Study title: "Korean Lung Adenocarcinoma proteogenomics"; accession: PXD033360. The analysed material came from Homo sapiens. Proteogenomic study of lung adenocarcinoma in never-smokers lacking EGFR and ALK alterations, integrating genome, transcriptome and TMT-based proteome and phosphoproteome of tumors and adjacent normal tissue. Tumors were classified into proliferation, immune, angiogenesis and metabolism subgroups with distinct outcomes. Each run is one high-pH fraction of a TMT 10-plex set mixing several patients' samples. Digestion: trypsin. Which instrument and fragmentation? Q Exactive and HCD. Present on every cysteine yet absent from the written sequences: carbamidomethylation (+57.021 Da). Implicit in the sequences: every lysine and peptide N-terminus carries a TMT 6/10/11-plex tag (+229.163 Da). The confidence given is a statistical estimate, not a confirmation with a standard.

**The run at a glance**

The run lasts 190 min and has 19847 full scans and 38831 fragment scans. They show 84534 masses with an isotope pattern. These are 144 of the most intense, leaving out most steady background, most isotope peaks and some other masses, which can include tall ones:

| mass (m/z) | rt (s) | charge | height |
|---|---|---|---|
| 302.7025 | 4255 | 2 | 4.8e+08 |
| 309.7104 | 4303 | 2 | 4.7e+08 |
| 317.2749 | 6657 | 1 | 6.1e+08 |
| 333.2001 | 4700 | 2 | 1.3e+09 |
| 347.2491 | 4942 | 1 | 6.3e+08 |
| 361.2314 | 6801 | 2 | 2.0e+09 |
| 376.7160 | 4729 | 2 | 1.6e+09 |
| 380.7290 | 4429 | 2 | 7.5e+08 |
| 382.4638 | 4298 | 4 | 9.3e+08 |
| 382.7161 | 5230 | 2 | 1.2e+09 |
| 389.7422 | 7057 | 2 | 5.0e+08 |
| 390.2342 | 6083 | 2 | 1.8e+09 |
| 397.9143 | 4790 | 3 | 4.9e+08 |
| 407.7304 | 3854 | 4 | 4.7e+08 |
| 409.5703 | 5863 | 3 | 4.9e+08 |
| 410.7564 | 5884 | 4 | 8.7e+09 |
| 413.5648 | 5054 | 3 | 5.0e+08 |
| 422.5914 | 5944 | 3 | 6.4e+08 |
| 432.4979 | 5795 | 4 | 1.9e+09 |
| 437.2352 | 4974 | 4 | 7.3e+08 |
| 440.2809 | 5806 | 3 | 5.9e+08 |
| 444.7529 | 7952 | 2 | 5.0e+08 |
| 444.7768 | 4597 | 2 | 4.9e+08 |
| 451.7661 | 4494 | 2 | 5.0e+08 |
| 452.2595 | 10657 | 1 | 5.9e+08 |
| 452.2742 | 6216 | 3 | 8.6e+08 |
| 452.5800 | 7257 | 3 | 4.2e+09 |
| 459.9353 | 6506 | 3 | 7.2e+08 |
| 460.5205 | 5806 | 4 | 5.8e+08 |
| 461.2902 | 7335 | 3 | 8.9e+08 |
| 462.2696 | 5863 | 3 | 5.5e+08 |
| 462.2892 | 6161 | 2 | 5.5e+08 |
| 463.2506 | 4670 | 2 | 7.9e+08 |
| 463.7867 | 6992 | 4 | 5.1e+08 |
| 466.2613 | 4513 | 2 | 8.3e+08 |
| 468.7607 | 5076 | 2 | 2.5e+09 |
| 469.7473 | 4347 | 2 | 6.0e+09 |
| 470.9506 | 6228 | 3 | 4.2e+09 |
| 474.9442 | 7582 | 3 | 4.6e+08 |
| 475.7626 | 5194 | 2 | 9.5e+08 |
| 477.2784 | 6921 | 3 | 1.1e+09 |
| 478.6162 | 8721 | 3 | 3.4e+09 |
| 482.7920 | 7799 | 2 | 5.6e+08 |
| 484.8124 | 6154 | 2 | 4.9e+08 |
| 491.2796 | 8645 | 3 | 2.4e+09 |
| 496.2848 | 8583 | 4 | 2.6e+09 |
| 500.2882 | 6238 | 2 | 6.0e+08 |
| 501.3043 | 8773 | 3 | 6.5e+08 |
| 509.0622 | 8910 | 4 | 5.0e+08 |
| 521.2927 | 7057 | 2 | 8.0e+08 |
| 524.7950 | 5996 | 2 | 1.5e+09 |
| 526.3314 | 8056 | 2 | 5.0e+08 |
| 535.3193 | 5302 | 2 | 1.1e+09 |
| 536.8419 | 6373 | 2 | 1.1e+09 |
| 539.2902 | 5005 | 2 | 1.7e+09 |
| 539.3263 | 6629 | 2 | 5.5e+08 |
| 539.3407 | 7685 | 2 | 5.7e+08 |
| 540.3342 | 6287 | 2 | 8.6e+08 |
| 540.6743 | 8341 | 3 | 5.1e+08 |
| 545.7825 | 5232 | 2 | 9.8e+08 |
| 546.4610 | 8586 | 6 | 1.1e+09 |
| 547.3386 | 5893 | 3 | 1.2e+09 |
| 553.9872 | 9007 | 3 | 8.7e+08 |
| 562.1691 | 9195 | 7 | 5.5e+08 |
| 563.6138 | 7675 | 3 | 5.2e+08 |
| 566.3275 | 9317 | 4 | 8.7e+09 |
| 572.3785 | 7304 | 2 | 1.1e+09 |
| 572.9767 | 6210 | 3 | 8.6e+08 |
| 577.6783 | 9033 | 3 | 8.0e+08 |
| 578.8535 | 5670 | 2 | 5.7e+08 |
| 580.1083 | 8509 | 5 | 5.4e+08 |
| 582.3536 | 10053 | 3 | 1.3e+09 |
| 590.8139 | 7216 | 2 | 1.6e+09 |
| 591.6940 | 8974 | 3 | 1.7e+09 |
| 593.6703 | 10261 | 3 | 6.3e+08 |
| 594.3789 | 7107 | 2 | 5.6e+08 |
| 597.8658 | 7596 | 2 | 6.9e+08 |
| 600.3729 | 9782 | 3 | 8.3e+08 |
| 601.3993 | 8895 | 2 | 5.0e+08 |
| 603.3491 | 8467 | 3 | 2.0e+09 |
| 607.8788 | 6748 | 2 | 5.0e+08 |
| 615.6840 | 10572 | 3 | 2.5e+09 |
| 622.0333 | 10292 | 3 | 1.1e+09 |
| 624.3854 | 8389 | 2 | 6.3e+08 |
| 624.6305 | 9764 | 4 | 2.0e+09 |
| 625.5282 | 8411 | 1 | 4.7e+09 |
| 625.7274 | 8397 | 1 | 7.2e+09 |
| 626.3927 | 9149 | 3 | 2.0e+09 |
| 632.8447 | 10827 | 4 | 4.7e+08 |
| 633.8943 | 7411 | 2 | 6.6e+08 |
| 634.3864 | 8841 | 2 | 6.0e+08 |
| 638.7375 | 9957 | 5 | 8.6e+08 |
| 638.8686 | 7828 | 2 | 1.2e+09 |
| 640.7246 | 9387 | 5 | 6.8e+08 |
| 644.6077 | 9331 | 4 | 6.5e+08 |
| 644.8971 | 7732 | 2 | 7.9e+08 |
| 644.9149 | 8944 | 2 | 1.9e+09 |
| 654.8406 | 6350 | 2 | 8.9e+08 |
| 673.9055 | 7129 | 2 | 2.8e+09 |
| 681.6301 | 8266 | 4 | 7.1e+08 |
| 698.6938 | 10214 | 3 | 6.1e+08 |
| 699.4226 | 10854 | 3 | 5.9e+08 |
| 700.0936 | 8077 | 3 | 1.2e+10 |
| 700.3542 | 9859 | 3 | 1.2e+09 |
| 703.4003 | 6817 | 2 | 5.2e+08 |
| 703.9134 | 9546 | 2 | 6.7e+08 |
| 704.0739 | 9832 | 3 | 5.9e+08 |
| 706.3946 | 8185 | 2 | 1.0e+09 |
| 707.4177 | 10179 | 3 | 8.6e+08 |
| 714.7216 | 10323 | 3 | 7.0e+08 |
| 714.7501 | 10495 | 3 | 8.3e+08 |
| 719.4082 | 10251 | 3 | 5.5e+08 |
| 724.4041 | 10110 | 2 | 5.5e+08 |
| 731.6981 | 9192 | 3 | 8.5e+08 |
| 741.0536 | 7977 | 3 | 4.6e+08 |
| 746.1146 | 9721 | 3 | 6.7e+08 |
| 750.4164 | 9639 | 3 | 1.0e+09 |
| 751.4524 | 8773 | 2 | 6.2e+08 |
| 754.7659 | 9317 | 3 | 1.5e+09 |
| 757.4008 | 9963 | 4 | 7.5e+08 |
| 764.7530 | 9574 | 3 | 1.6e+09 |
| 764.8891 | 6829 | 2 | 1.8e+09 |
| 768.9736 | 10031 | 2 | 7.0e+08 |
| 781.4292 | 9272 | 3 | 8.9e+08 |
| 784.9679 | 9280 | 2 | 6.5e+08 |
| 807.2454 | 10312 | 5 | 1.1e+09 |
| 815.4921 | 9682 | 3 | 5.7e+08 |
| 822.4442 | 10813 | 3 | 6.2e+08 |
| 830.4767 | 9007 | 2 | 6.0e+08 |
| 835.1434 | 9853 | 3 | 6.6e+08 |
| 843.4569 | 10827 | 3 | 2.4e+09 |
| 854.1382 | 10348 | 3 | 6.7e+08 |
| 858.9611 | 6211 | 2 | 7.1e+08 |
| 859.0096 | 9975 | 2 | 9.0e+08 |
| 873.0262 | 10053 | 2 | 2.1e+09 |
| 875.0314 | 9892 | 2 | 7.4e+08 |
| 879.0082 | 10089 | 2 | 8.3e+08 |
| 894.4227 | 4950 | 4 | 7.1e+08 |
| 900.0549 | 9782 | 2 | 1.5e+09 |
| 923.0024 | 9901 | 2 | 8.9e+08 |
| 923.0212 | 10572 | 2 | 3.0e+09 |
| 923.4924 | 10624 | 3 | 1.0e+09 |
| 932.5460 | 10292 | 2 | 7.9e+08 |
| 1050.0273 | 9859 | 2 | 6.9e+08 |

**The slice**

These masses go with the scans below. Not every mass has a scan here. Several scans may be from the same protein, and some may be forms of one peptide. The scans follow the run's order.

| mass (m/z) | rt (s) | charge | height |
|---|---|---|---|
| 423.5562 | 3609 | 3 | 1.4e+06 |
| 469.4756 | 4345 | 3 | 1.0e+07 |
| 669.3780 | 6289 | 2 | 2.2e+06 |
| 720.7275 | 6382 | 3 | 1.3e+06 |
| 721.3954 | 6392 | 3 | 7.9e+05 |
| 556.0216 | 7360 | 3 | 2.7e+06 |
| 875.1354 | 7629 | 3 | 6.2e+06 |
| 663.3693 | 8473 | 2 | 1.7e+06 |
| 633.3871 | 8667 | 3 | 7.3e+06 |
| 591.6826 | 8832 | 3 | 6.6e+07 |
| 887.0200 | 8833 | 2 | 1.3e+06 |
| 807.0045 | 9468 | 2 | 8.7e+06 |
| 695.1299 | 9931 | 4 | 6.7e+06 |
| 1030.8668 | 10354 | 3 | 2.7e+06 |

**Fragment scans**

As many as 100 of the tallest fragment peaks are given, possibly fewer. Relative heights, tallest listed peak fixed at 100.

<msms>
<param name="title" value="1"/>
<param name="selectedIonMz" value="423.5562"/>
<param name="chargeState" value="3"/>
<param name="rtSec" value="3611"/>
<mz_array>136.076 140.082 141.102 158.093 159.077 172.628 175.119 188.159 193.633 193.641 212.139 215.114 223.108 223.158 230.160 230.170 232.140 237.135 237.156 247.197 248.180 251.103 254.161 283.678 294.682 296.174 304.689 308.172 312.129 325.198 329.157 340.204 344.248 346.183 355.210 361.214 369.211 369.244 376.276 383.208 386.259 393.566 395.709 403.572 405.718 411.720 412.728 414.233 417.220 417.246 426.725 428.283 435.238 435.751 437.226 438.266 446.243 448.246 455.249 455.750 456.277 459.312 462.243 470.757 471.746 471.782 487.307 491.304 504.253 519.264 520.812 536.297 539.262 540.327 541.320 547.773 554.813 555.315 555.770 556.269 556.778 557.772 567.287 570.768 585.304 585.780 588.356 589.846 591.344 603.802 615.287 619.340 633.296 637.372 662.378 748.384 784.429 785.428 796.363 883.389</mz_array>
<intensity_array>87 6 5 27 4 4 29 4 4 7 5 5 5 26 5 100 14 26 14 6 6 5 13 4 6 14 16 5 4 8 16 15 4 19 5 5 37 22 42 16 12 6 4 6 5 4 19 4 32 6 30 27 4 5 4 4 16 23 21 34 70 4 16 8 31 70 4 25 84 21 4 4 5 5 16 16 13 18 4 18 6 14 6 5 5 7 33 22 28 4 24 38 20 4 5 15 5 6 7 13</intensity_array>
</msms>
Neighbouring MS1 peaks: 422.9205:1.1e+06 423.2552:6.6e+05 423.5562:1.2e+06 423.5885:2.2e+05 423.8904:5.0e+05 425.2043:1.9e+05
Shortlist: {"RSYESANGR": 0.99}
Source protein: Putative RNA-binding protein Luc7-like 2 (LUC7L2, Q9Y383)
Peak assignments:
| m/z | ion |
|---|---|
| 136.076 | Imm-Y |
| 158.093 | y1-NH3 |
| 175.119 | y1 |
| 193.641 | b1++ |
| 215.114 | y2-NH3 |
| 230.170 | tag ion |
| 232.140 | y2 |
| 237.156 | b2++ |
| 329.157 | y3-NH3 |
| 346.183 | y3 |
| 383.208 | b4++ |
| 417.220 | y4 |
| 426.725 | b5++ |
| 456.277 | b2-NH3 |
| 462.243 | b6++ |
| 504.253 | y5 |
| 519.264 | b7++ |
| 539.262 | b8-NH3++ |
| 547.773 | b8++ |
| 615.287 | y6-H2O |
| 619.340 | b3-NH3 |
| 633.296 | y6 |
| 748.384 | b4-NH3 |
| 796.363 | y7 |
| 883.389 | y8 |

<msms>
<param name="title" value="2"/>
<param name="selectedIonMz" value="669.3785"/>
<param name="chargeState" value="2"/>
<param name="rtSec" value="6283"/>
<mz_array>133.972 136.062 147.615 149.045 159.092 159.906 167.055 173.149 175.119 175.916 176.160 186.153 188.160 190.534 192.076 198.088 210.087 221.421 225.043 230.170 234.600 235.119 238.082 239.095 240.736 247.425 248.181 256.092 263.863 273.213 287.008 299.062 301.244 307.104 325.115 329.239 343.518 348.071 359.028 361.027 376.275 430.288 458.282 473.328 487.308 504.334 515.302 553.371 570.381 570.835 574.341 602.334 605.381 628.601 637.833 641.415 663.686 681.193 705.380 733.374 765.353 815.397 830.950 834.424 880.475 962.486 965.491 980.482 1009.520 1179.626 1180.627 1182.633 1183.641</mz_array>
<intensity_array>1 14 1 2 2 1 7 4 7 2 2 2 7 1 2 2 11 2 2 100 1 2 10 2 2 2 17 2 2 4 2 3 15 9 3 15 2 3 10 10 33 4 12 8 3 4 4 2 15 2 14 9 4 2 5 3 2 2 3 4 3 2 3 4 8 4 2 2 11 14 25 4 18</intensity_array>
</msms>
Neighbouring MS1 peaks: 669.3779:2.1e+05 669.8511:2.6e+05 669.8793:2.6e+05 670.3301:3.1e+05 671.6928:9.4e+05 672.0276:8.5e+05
Shortlist: {"VEGSMTQK": 0.99}
Source protein: Exocyst complex component 2 (EXOC2, Q96KP1)
Peak assignments:
| m/z | ion |
|---|---|
| 230.170 | tag ion |
| 301.244 | a1 |
| 329.239 | b1 |
| 376.275 | y1 |
| 430.288 | a2 |
| 458.282 | b2 |
| 487.308 | a3 |
| 504.334 | y2 |
| 515.302 | b3 |
| 574.341 | a4 |
| 602.334 | b4 |
| 605.381 | y3 |
| 705.380 | a5 |
| 733.374 | b5 |
| 834.424 | b6 |
| 880.475 | y6 |
| 962.486 | b7 |
| 1009.520 | y7 |

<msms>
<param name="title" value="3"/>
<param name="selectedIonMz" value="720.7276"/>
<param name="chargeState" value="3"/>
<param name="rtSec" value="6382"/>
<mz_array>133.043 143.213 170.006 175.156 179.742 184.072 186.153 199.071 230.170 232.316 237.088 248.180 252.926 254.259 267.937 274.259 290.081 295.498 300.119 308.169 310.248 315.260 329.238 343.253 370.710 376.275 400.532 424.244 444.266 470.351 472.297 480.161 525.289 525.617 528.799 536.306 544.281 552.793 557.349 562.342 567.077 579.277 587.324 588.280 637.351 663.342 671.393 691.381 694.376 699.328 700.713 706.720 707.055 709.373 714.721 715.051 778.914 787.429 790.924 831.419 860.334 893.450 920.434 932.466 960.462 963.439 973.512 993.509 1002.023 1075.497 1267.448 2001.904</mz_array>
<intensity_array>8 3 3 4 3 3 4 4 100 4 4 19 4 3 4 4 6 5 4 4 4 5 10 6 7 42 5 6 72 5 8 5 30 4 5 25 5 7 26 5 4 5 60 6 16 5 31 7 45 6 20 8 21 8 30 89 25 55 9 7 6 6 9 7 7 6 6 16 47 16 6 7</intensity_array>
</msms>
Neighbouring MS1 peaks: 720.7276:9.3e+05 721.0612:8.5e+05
Shortlist: {"IEDIRAEQEREGEK": 0.90}
Source protein: Interferon-induced GTP-binding protein Mx1 (MX1, P20591)
Peak assignments:
| m/z | ion |
|---|---|
| 230.170 | tag ion |
| 315.260 | a1 |
| 343.253 | b1 |
| 376.275 | y1 |
| 424.244 | y5++ |
| 472.297 | b2 |
| 525.289 | y11+++ |
| 528.799 | b7++ |
| 544.281 | y7-NH3++ |
| 552.793 | y7++ |
| 562.342 | y3 |
| 587.324 | b3 |
| 691.381 | y4 |
| 714.721 | p-H2O+++ |
| 715.051 | p-NH3+++ |
| 778.914 | y11-NH3++ |
| 787.429 | y11++ |
| 790.924 | b11-H2O++ |

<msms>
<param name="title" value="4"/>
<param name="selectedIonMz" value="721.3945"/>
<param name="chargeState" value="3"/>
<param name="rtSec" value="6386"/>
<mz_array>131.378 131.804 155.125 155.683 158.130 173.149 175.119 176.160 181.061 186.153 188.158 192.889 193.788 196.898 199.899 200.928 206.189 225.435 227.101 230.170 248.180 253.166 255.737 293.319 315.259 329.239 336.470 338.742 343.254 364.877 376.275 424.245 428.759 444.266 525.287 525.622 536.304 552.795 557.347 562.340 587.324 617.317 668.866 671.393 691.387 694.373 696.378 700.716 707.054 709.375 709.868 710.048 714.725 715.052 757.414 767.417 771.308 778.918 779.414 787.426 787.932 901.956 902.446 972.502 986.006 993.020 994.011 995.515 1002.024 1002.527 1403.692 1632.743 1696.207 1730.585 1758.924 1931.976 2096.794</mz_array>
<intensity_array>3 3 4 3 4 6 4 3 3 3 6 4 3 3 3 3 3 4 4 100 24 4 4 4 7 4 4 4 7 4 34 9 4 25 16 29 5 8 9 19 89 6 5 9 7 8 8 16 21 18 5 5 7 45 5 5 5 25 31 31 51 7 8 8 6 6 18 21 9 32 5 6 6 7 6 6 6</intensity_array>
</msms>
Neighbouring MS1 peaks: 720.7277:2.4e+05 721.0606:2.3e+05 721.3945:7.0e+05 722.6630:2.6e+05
Shortlist: {"IEDIRAEQEREGEK picked at isotope +2": 0.99}
Source protein: Interferon-induced GTP-binding protein Mx1 (MX1, P20591)
Peak assignments:
| m/z | ion |
|---|---|
| 230.170 | tag ion |
| 315.259 | a1 |
| 343.254 | b1 |
| 376.275 | y1 |
| 424.245 | y5++ |
| 428.759 | b5++ |
| 525.287 | y11+++ |
| 525.622 | y11+++ iso1 |
| 552.795 | y7++ |
| 562.340 | y3 |
| 587.324 | b3 |
| 617.317 | y8++ |
| 691.387 | y4 |
| 714.725 | p-H2O+++ |
| 715.052 | p-NH3+++ |
| 778.918 | y11-NH3++ |
| 779.414 | y11-NH3++ iso1 |
| 787.426 | y11++ |
| 787.932 | y11++ iso1 |

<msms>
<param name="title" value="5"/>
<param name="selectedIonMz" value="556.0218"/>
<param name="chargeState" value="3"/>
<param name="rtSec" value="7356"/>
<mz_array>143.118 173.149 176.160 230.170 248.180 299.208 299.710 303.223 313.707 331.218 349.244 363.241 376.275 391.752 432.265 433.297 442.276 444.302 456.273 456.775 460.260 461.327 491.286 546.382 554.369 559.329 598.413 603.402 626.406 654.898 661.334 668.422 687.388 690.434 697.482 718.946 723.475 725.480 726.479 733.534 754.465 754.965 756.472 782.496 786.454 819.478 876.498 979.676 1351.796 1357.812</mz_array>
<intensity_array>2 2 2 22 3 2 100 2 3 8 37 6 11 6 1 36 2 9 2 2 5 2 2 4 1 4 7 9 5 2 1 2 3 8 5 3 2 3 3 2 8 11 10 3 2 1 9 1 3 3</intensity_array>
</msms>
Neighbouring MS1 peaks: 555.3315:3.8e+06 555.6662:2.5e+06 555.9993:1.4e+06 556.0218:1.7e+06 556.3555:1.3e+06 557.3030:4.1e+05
Shortlist: {"TEVQVFKK": 0.90}
Source protein: Exocyst complex component 2 (EXOC2, Q96KP1)
Peak assignments:
| m/z | ion |
|---|---|
| 230.170 | tag ion |
| 303.223 | a1 |
| 331.218 | b1 |
| 376.275 | y1 |
| 432.265 | a2 |
| 460.260 | b2 |
| 554.369 | y5++ |
| 559.329 | b3 |
| 668.422 | y7++ |
| 687.388 | b4 |
| 733.534 | y2 |
| 786.454 | b5 |
| 979.676 | y4 |

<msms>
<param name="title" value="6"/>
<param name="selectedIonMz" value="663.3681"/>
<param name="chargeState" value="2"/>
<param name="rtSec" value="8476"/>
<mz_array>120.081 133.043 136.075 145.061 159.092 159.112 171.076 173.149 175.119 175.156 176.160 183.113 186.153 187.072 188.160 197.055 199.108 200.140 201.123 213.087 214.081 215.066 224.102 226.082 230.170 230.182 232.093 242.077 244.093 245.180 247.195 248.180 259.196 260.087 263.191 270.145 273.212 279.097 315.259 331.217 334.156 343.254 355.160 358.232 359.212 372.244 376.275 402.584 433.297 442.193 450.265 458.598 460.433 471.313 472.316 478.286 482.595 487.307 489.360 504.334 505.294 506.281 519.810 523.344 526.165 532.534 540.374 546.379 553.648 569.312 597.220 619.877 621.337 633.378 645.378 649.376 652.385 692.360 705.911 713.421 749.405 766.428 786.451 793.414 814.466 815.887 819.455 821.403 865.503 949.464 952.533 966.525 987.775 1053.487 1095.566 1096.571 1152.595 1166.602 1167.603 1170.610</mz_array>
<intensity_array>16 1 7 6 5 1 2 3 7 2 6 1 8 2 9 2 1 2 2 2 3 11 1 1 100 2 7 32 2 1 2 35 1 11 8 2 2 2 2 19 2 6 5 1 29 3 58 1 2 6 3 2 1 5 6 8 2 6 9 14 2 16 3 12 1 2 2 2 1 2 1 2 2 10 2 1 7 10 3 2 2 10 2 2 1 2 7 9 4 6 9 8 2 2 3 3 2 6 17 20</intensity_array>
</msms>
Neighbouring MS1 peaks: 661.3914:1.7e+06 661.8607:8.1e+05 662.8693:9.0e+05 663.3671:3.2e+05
Shortlist: not identified

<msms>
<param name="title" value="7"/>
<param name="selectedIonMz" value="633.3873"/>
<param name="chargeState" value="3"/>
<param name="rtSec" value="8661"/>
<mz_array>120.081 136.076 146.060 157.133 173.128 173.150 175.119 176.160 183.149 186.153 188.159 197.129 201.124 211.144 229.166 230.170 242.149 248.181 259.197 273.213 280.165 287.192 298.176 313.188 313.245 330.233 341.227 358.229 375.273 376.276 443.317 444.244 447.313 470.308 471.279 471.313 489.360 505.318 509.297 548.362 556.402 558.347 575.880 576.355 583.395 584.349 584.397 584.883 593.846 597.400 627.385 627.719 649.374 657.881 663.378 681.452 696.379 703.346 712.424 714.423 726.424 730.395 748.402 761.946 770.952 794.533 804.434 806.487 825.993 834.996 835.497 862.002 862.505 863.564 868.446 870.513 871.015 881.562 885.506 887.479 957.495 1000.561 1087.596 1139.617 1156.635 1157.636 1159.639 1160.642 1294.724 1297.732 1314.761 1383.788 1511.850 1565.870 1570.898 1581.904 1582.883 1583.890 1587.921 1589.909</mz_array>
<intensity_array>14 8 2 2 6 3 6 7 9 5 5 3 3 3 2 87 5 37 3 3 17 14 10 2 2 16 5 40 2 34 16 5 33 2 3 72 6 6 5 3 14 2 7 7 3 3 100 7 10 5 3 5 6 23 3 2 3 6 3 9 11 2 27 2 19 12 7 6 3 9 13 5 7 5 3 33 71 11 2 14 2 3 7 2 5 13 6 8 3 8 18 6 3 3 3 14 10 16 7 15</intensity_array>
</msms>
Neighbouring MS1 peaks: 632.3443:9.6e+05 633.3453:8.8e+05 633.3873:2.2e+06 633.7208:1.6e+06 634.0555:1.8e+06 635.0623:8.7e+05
Shortlist: {"GALLPLSIRDGEAK": 0.99}
Source protein: Exocyst complex component 2 (EXOC2, Q96KP1)
Peak assignments:
| m/z | ion |
|---|---|
| 173.128 | internal LS-CO |
| 183.149 | internal LP-CO |
| 201.124 | internal LS |
| 211.144 | internal LP |
| 230.170 | tag ion |
| 259.197 | a1 |
| 280.165 | y3-NH3++ |
| 287.192 | b1 |
| 298.176 | internal PLS |
| 330.233 | a2 |
| 358.229 | b2 |
| 376.276 | y1 |
| 443.317 | a3 |
| 444.244 | y6-NH3++ |
| 447.313 | y2 |
| 470.308 | internal LSIR |
| 471.313 | b3 |
| 509.297 | y7++ |
| 556.402 | a4 |
| 558.347 | y3-H2O |
| 575.880 | b9++ |
| 576.355 | y3 |
| 584.397 | b4 |
| 627.385 | p-H2O+++ |
| 627.719 | p-H2O+++ iso1 |
| 649.374 | y10-NH3++ |
| 657.881 | y10++ |
| 681.452 | b5 |
| 714.423 | y11++ |
| 726.424 | b12++ |
| 730.395 | y5-H2O |
| 748.402 | y5 |
| 761.946 | b13++ |
| 794.533 | b6 |
| 806.487 | y13++ |
| 881.562 | b7 |
| 887.479 | y6-NH3 |
| 1000.561 | y7-NH3 |
| 1087.596 | y8-NH3 |
| 1297.732 | y10-NH3 |
| 1314.761 | y10 |

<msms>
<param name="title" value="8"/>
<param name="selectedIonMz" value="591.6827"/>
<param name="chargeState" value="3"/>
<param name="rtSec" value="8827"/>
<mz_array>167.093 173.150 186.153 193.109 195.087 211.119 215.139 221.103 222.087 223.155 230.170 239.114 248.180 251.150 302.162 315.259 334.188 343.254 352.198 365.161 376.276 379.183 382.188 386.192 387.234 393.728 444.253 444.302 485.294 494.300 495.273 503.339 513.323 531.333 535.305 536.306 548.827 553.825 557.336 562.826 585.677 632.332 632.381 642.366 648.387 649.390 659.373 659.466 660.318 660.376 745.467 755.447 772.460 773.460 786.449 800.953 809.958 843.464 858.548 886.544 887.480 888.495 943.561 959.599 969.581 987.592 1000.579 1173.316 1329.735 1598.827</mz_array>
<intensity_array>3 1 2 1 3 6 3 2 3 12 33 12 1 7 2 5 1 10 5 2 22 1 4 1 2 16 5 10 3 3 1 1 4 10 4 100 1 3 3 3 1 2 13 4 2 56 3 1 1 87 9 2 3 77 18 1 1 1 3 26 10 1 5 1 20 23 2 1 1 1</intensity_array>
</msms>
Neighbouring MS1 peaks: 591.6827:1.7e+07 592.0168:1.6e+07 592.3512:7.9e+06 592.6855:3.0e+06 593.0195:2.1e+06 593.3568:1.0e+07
Shortlist: {"LTSELITHICK": 0.99}
Source protein: Interferon-induced GTP-binding protein Mx1 (MX1, P20591)
Peak assignments:
| m/z | ion |
|---|---|
| 211.119 | internal TH-CO |
| 215.139 | internal IT |
| 221.103 | internal TH-H2O |
| 223.155 | internal HI-CO |
| 230.170 | tag ion |
| 239.114 | internal TH |
| 251.150 | internal HI |
| 315.259 | a1 |
| 334.188 | internal ITH-H2O |
| 343.254 | b1 |
| 352.198 | internal ITH |
| 376.276 | y1 |
| 393.728 | y4++ |
| 444.253 | y5++ |
| 444.302 | b2 |
| 503.339 | a3 |
| 513.323 | b3-H2O |
| 531.333 | b3 |
| 536.306 | y2 |
| 548.827 | y7-NH3++ |
| 553.825 | b8-H2O++ |
| 557.336 | y7++ |
| 562.826 | b8++ |
| 585.677 | p-H2O+++ |
| 632.381 | a4 |
| 642.366 | b4-H2O |
| 649.390 | y3 |
| 660.376 | b4 |
| 745.467 | a5 |
| 755.447 | b5-H2O |
| 773.460 | b5 |
| 786.449 | y4 |
| 858.548 | a6 |
| 886.544 | b6 |
| 959.599 | a7 |
| 969.581 | b7-H2O |
| 987.592 | b7 |
| 1000.579 | y6 |
| 1329.735 | y9 |

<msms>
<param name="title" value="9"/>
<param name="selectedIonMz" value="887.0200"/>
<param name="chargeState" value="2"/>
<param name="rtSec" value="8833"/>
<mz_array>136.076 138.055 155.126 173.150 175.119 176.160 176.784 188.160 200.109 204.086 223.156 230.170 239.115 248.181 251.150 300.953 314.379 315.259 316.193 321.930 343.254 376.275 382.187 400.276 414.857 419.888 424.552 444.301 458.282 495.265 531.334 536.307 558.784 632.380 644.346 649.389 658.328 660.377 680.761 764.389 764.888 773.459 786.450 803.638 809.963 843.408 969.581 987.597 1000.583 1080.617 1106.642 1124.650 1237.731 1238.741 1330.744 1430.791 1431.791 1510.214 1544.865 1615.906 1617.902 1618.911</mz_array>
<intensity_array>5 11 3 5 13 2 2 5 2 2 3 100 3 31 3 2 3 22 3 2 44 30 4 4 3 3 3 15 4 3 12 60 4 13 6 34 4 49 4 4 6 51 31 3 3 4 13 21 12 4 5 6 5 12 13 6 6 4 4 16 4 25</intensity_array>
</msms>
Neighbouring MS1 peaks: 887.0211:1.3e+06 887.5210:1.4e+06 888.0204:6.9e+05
The same neutral mass as scan 8, at another charge and at about the same time. The peaks in common include that scan's b4, b5, b7, y1, y2, y3, y4 and y6.
Shortlist: {"LTSELITHICK": 0.99}
Source protein: Interferon-induced GTP-binding protein Mx1 (MX1, P20591)
Peak assignments:
| m/z | ion |
|---|---|
| 223.156 | internal HI-CO |
| 230.170 | tag ion |
| 239.115 | internal TH |
| 251.150 | internal HI |
| 315.259 | a1 |
| 343.254 | b1 |
| 376.275 | y1 |
| 444.301 | b2 |
| 531.334 | b3 |
| 536.307 | y2 |
| 632.380 | a4 |
| 649.389 | y3 |
| 660.377 | b4 |
| 773.459 | b5 |
| 786.450 | y4 |
| 969.581 | b7-H2O |
| 987.597 | b7 |
| 1000.583 | y6 |
| 1106.642 | b8-H2O |
| 1124.650 | b8 |
| 1237.731 | b9 |
| 1430.791 | y10 |
| 1431.791 | y10 iso1 |

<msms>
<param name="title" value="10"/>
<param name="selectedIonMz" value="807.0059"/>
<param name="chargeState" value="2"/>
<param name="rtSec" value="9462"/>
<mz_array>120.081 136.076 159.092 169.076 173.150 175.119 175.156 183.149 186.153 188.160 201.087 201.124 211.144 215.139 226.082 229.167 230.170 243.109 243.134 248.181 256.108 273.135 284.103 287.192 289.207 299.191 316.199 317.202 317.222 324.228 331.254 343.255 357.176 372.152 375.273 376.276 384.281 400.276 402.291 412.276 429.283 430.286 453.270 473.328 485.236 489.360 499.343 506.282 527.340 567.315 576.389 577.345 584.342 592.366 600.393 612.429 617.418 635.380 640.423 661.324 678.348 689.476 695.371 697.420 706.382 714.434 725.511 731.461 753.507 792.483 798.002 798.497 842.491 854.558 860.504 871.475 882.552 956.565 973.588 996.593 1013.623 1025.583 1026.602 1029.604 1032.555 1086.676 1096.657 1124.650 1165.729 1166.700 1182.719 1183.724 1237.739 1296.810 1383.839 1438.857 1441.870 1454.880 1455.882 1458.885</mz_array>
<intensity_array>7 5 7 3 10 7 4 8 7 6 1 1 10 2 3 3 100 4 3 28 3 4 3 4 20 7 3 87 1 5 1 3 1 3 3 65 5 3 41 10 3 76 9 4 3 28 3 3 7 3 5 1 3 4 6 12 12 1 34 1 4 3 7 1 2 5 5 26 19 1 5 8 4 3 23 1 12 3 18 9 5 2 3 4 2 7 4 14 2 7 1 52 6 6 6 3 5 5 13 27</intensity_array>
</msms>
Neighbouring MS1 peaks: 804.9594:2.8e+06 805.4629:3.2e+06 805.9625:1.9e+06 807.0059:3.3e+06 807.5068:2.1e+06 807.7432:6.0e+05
Shortlist: {"SLPLLENQIK": 0.99}
Source protein: Interferon-induced GTP-binding protein Mx1 (MX1, P20591)
Peak assignments:
| m/z | ion |
|---|---|
| 183.149 | internal LP-CO |
| 211.144 | internal LP |
| 215.139 | internal LE-CO |
| 230.170 | tag ion |
| 243.109 | internal NQ |
| 243.134 | internal LE |
| 289.207 | a1 |
| 317.202 | b1 |
| 324.228 | internal LPL |
| 357.176 | internal LEN |
| 372.152 | internal ENQ |
| 376.276 | y1 |
| 402.291 | a2 |
| 412.276 | b2-H2O |
| 430.286 | b2 |
| 453.270 | internal PLLE |
| 485.236 | internal LENQ |
| 489.360 | y2 |
| 499.343 | a3 |
| 527.340 | b3 |
| 567.315 | internal PLLEN |
| 592.366 | y8++ |
| 600.393 | y3-NH3 |
| 612.429 | a4 |
| 617.418 | y3 |
| 640.423 | b4 |
| 695.371 | internal PLLENQ |
| 714.434 | y4-NH3 |
| 725.511 | a5 |
| 731.461 | y4 |
| 753.507 | b5 |
| 798.002 | p-H2O++ |
| 798.497 | p-NH3++ |
| 842.491 | y5-H2O |
| 854.558 | a6 |
| 860.504 | y5 |
| 882.552 | b6 |
| 956.565 | y6-NH3 |
| 973.588 | y6 |
| 996.593 | b7 |
| 1086.676 | y7 |
| 1096.657 | a8 |
| 1124.650 | b8 |
| 1166.700 | y8-NH3 |
| 1183.724 | y8 |
| 1237.739 | b9 |
| 1296.810 | y9 |

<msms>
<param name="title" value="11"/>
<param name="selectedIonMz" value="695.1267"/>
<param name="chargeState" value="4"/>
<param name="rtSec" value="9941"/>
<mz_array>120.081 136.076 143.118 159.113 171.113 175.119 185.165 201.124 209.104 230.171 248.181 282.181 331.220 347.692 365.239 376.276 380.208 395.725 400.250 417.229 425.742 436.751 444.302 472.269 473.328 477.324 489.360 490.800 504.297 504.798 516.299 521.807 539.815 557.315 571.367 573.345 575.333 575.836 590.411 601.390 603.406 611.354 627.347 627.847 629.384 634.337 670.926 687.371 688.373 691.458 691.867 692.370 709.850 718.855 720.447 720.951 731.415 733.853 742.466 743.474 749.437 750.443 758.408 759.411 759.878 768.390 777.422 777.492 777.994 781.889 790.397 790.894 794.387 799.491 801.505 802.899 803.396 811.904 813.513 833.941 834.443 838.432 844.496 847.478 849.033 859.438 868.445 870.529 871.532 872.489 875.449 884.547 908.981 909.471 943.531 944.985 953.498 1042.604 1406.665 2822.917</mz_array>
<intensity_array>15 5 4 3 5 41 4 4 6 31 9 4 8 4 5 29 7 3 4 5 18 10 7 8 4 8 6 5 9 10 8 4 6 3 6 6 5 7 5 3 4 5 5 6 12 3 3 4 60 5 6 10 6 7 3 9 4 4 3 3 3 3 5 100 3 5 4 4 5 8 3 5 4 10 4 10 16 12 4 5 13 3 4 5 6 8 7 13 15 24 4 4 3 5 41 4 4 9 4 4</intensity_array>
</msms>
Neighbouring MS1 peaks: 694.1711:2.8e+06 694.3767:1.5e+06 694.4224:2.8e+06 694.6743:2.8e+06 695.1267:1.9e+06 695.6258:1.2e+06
Shortlist: {"TIEDAIAVLSVAEEAADRHPERR": 0.99}
Source protein: Coiled-coil domain-containing protein 124 (CCDC124, Q96CT7)
Peak assignments:
| m/z | ion |
|---|---|
| 143.118 | internal AV-CO |
| 171.113 | internal AV |
| 175.119 | y1 |
| 201.124 | internal LS |
| 230.171 | tag ion |
| 331.220 | b1 |
| 347.692 | y5++ |
| 417.229 | y6-NH3++ |
| 425.742 | y6++ |
| 444.302 | b2 |
| 557.315 | y4 |
| 573.345 | b3 |
| 688.373 | b4 |
| 709.850 | y12-H2O++ |
| 718.855 | y12++ |
| 731.415 | a5 |
| 759.411 | b5 |
| 759.878 | y13-NH3++ |
| 768.390 | y13++ |
| 802.899 | y14-H2O++ |
| 803.396 | y14-NH3++ |
| 811.904 | y14++ |
| 844.496 | a6 |
| 859.438 | y15-H2O++ |
| 868.445 | y15++ |
| 872.489 | b6 |
| 908.981 | y16-H2O++ |
| 909.471 | y16-NH3++ |
| 943.531 | b7 |
| 944.985 | y17-NH3++ |
| 953.498 | y17++ |
| 1042.604 | b8 |

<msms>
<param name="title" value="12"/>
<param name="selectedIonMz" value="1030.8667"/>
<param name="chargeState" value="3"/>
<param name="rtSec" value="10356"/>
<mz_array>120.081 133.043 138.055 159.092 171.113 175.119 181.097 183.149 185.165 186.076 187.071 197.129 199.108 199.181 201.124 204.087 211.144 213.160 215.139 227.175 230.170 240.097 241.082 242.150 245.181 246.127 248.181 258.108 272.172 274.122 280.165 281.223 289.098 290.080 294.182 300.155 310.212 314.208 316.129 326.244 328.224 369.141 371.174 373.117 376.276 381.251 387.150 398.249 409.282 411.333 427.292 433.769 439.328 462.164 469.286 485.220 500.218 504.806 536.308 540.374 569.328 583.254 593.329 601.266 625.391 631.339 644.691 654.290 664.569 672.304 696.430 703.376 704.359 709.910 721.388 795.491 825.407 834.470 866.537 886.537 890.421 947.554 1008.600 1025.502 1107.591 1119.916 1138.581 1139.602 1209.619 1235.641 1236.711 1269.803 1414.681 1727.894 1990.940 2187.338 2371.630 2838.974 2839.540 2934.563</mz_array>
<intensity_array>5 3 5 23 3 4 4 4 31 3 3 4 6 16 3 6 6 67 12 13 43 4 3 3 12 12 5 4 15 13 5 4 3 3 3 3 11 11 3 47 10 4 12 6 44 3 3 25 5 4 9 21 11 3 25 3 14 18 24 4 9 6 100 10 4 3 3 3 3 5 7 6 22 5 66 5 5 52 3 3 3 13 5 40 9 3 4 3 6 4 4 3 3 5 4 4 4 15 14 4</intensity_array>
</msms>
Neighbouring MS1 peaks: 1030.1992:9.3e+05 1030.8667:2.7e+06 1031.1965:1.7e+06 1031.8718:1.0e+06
Shortlist: {"VPAAGAVAAAEVTVEDAEALPAAAGEQEPR picked at isotope +1": 0.90}
Source protein: Eukaryotic translation initiation factor 2-alpha kinase 3 (EIF2AK3, Q9NZJ5)
Peak assignments:
| m/z | ion |
|---|---|
| 175.119 | y1 |
| 230.170 | tag ion |
| 272.172 | y2 |
| 625.391 | b5 |
| 696.430 | b6 |
| 795.491 | b7 |
| 866.537 | b8 |
| 1008.600 | b10 |
| 1025.502 | y10 |
| 1138.581 | y11 |
| 1209.619 | y12 |
| 1236.711 | b12 |

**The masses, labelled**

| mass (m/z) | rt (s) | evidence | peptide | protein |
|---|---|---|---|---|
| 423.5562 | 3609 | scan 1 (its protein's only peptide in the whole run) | RSYESANGR | LUC7L2 (rests on one peptide) |
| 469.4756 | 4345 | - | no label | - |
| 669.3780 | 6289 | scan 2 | VEGSMTQK | EXOC2 |
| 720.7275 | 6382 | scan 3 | IEDIRAEQEREGEK | MX1 |
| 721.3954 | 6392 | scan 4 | IEDIRAEQEREGEK picked at isotope +2 | MX1 |
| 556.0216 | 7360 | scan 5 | TEVQVFKK | EXOC2 |
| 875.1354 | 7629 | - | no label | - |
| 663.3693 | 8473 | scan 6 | no label | - |
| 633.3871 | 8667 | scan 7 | GALLPLSIRDGEAK | EXOC2 |
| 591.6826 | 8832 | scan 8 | LTSELITHICK | MX1 |
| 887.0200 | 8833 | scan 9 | LTSELITHICK | MX1 |
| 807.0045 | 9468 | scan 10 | SLPLLENQIK | MX1 |
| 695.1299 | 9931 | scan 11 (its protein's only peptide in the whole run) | TIEDAIAVLSVAEEAADRHPERR | CCDC124 (rests on one peptide) |
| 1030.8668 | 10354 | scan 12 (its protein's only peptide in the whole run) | VPAAGAVAAAEVTVEDAEALPAAAGEQEPR picked at isotope +1 | EIF2AK3 (rests on one peptide) |

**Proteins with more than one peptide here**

- Scans 2, 5 and 7: 3 peptides of Exocyst complex component 2 (EXOC2, Q96KP1). These scans cover residues 234-241, 316-323 and 519-532 of its 924 residues.
- Scans 3, 4, 8, 9 and 10: 3 peptides of Interferon-induced GTP-binding protein Mx1 (MX1, P20591). These scans cover residues 327-347 and 506-519 of its 662 residues.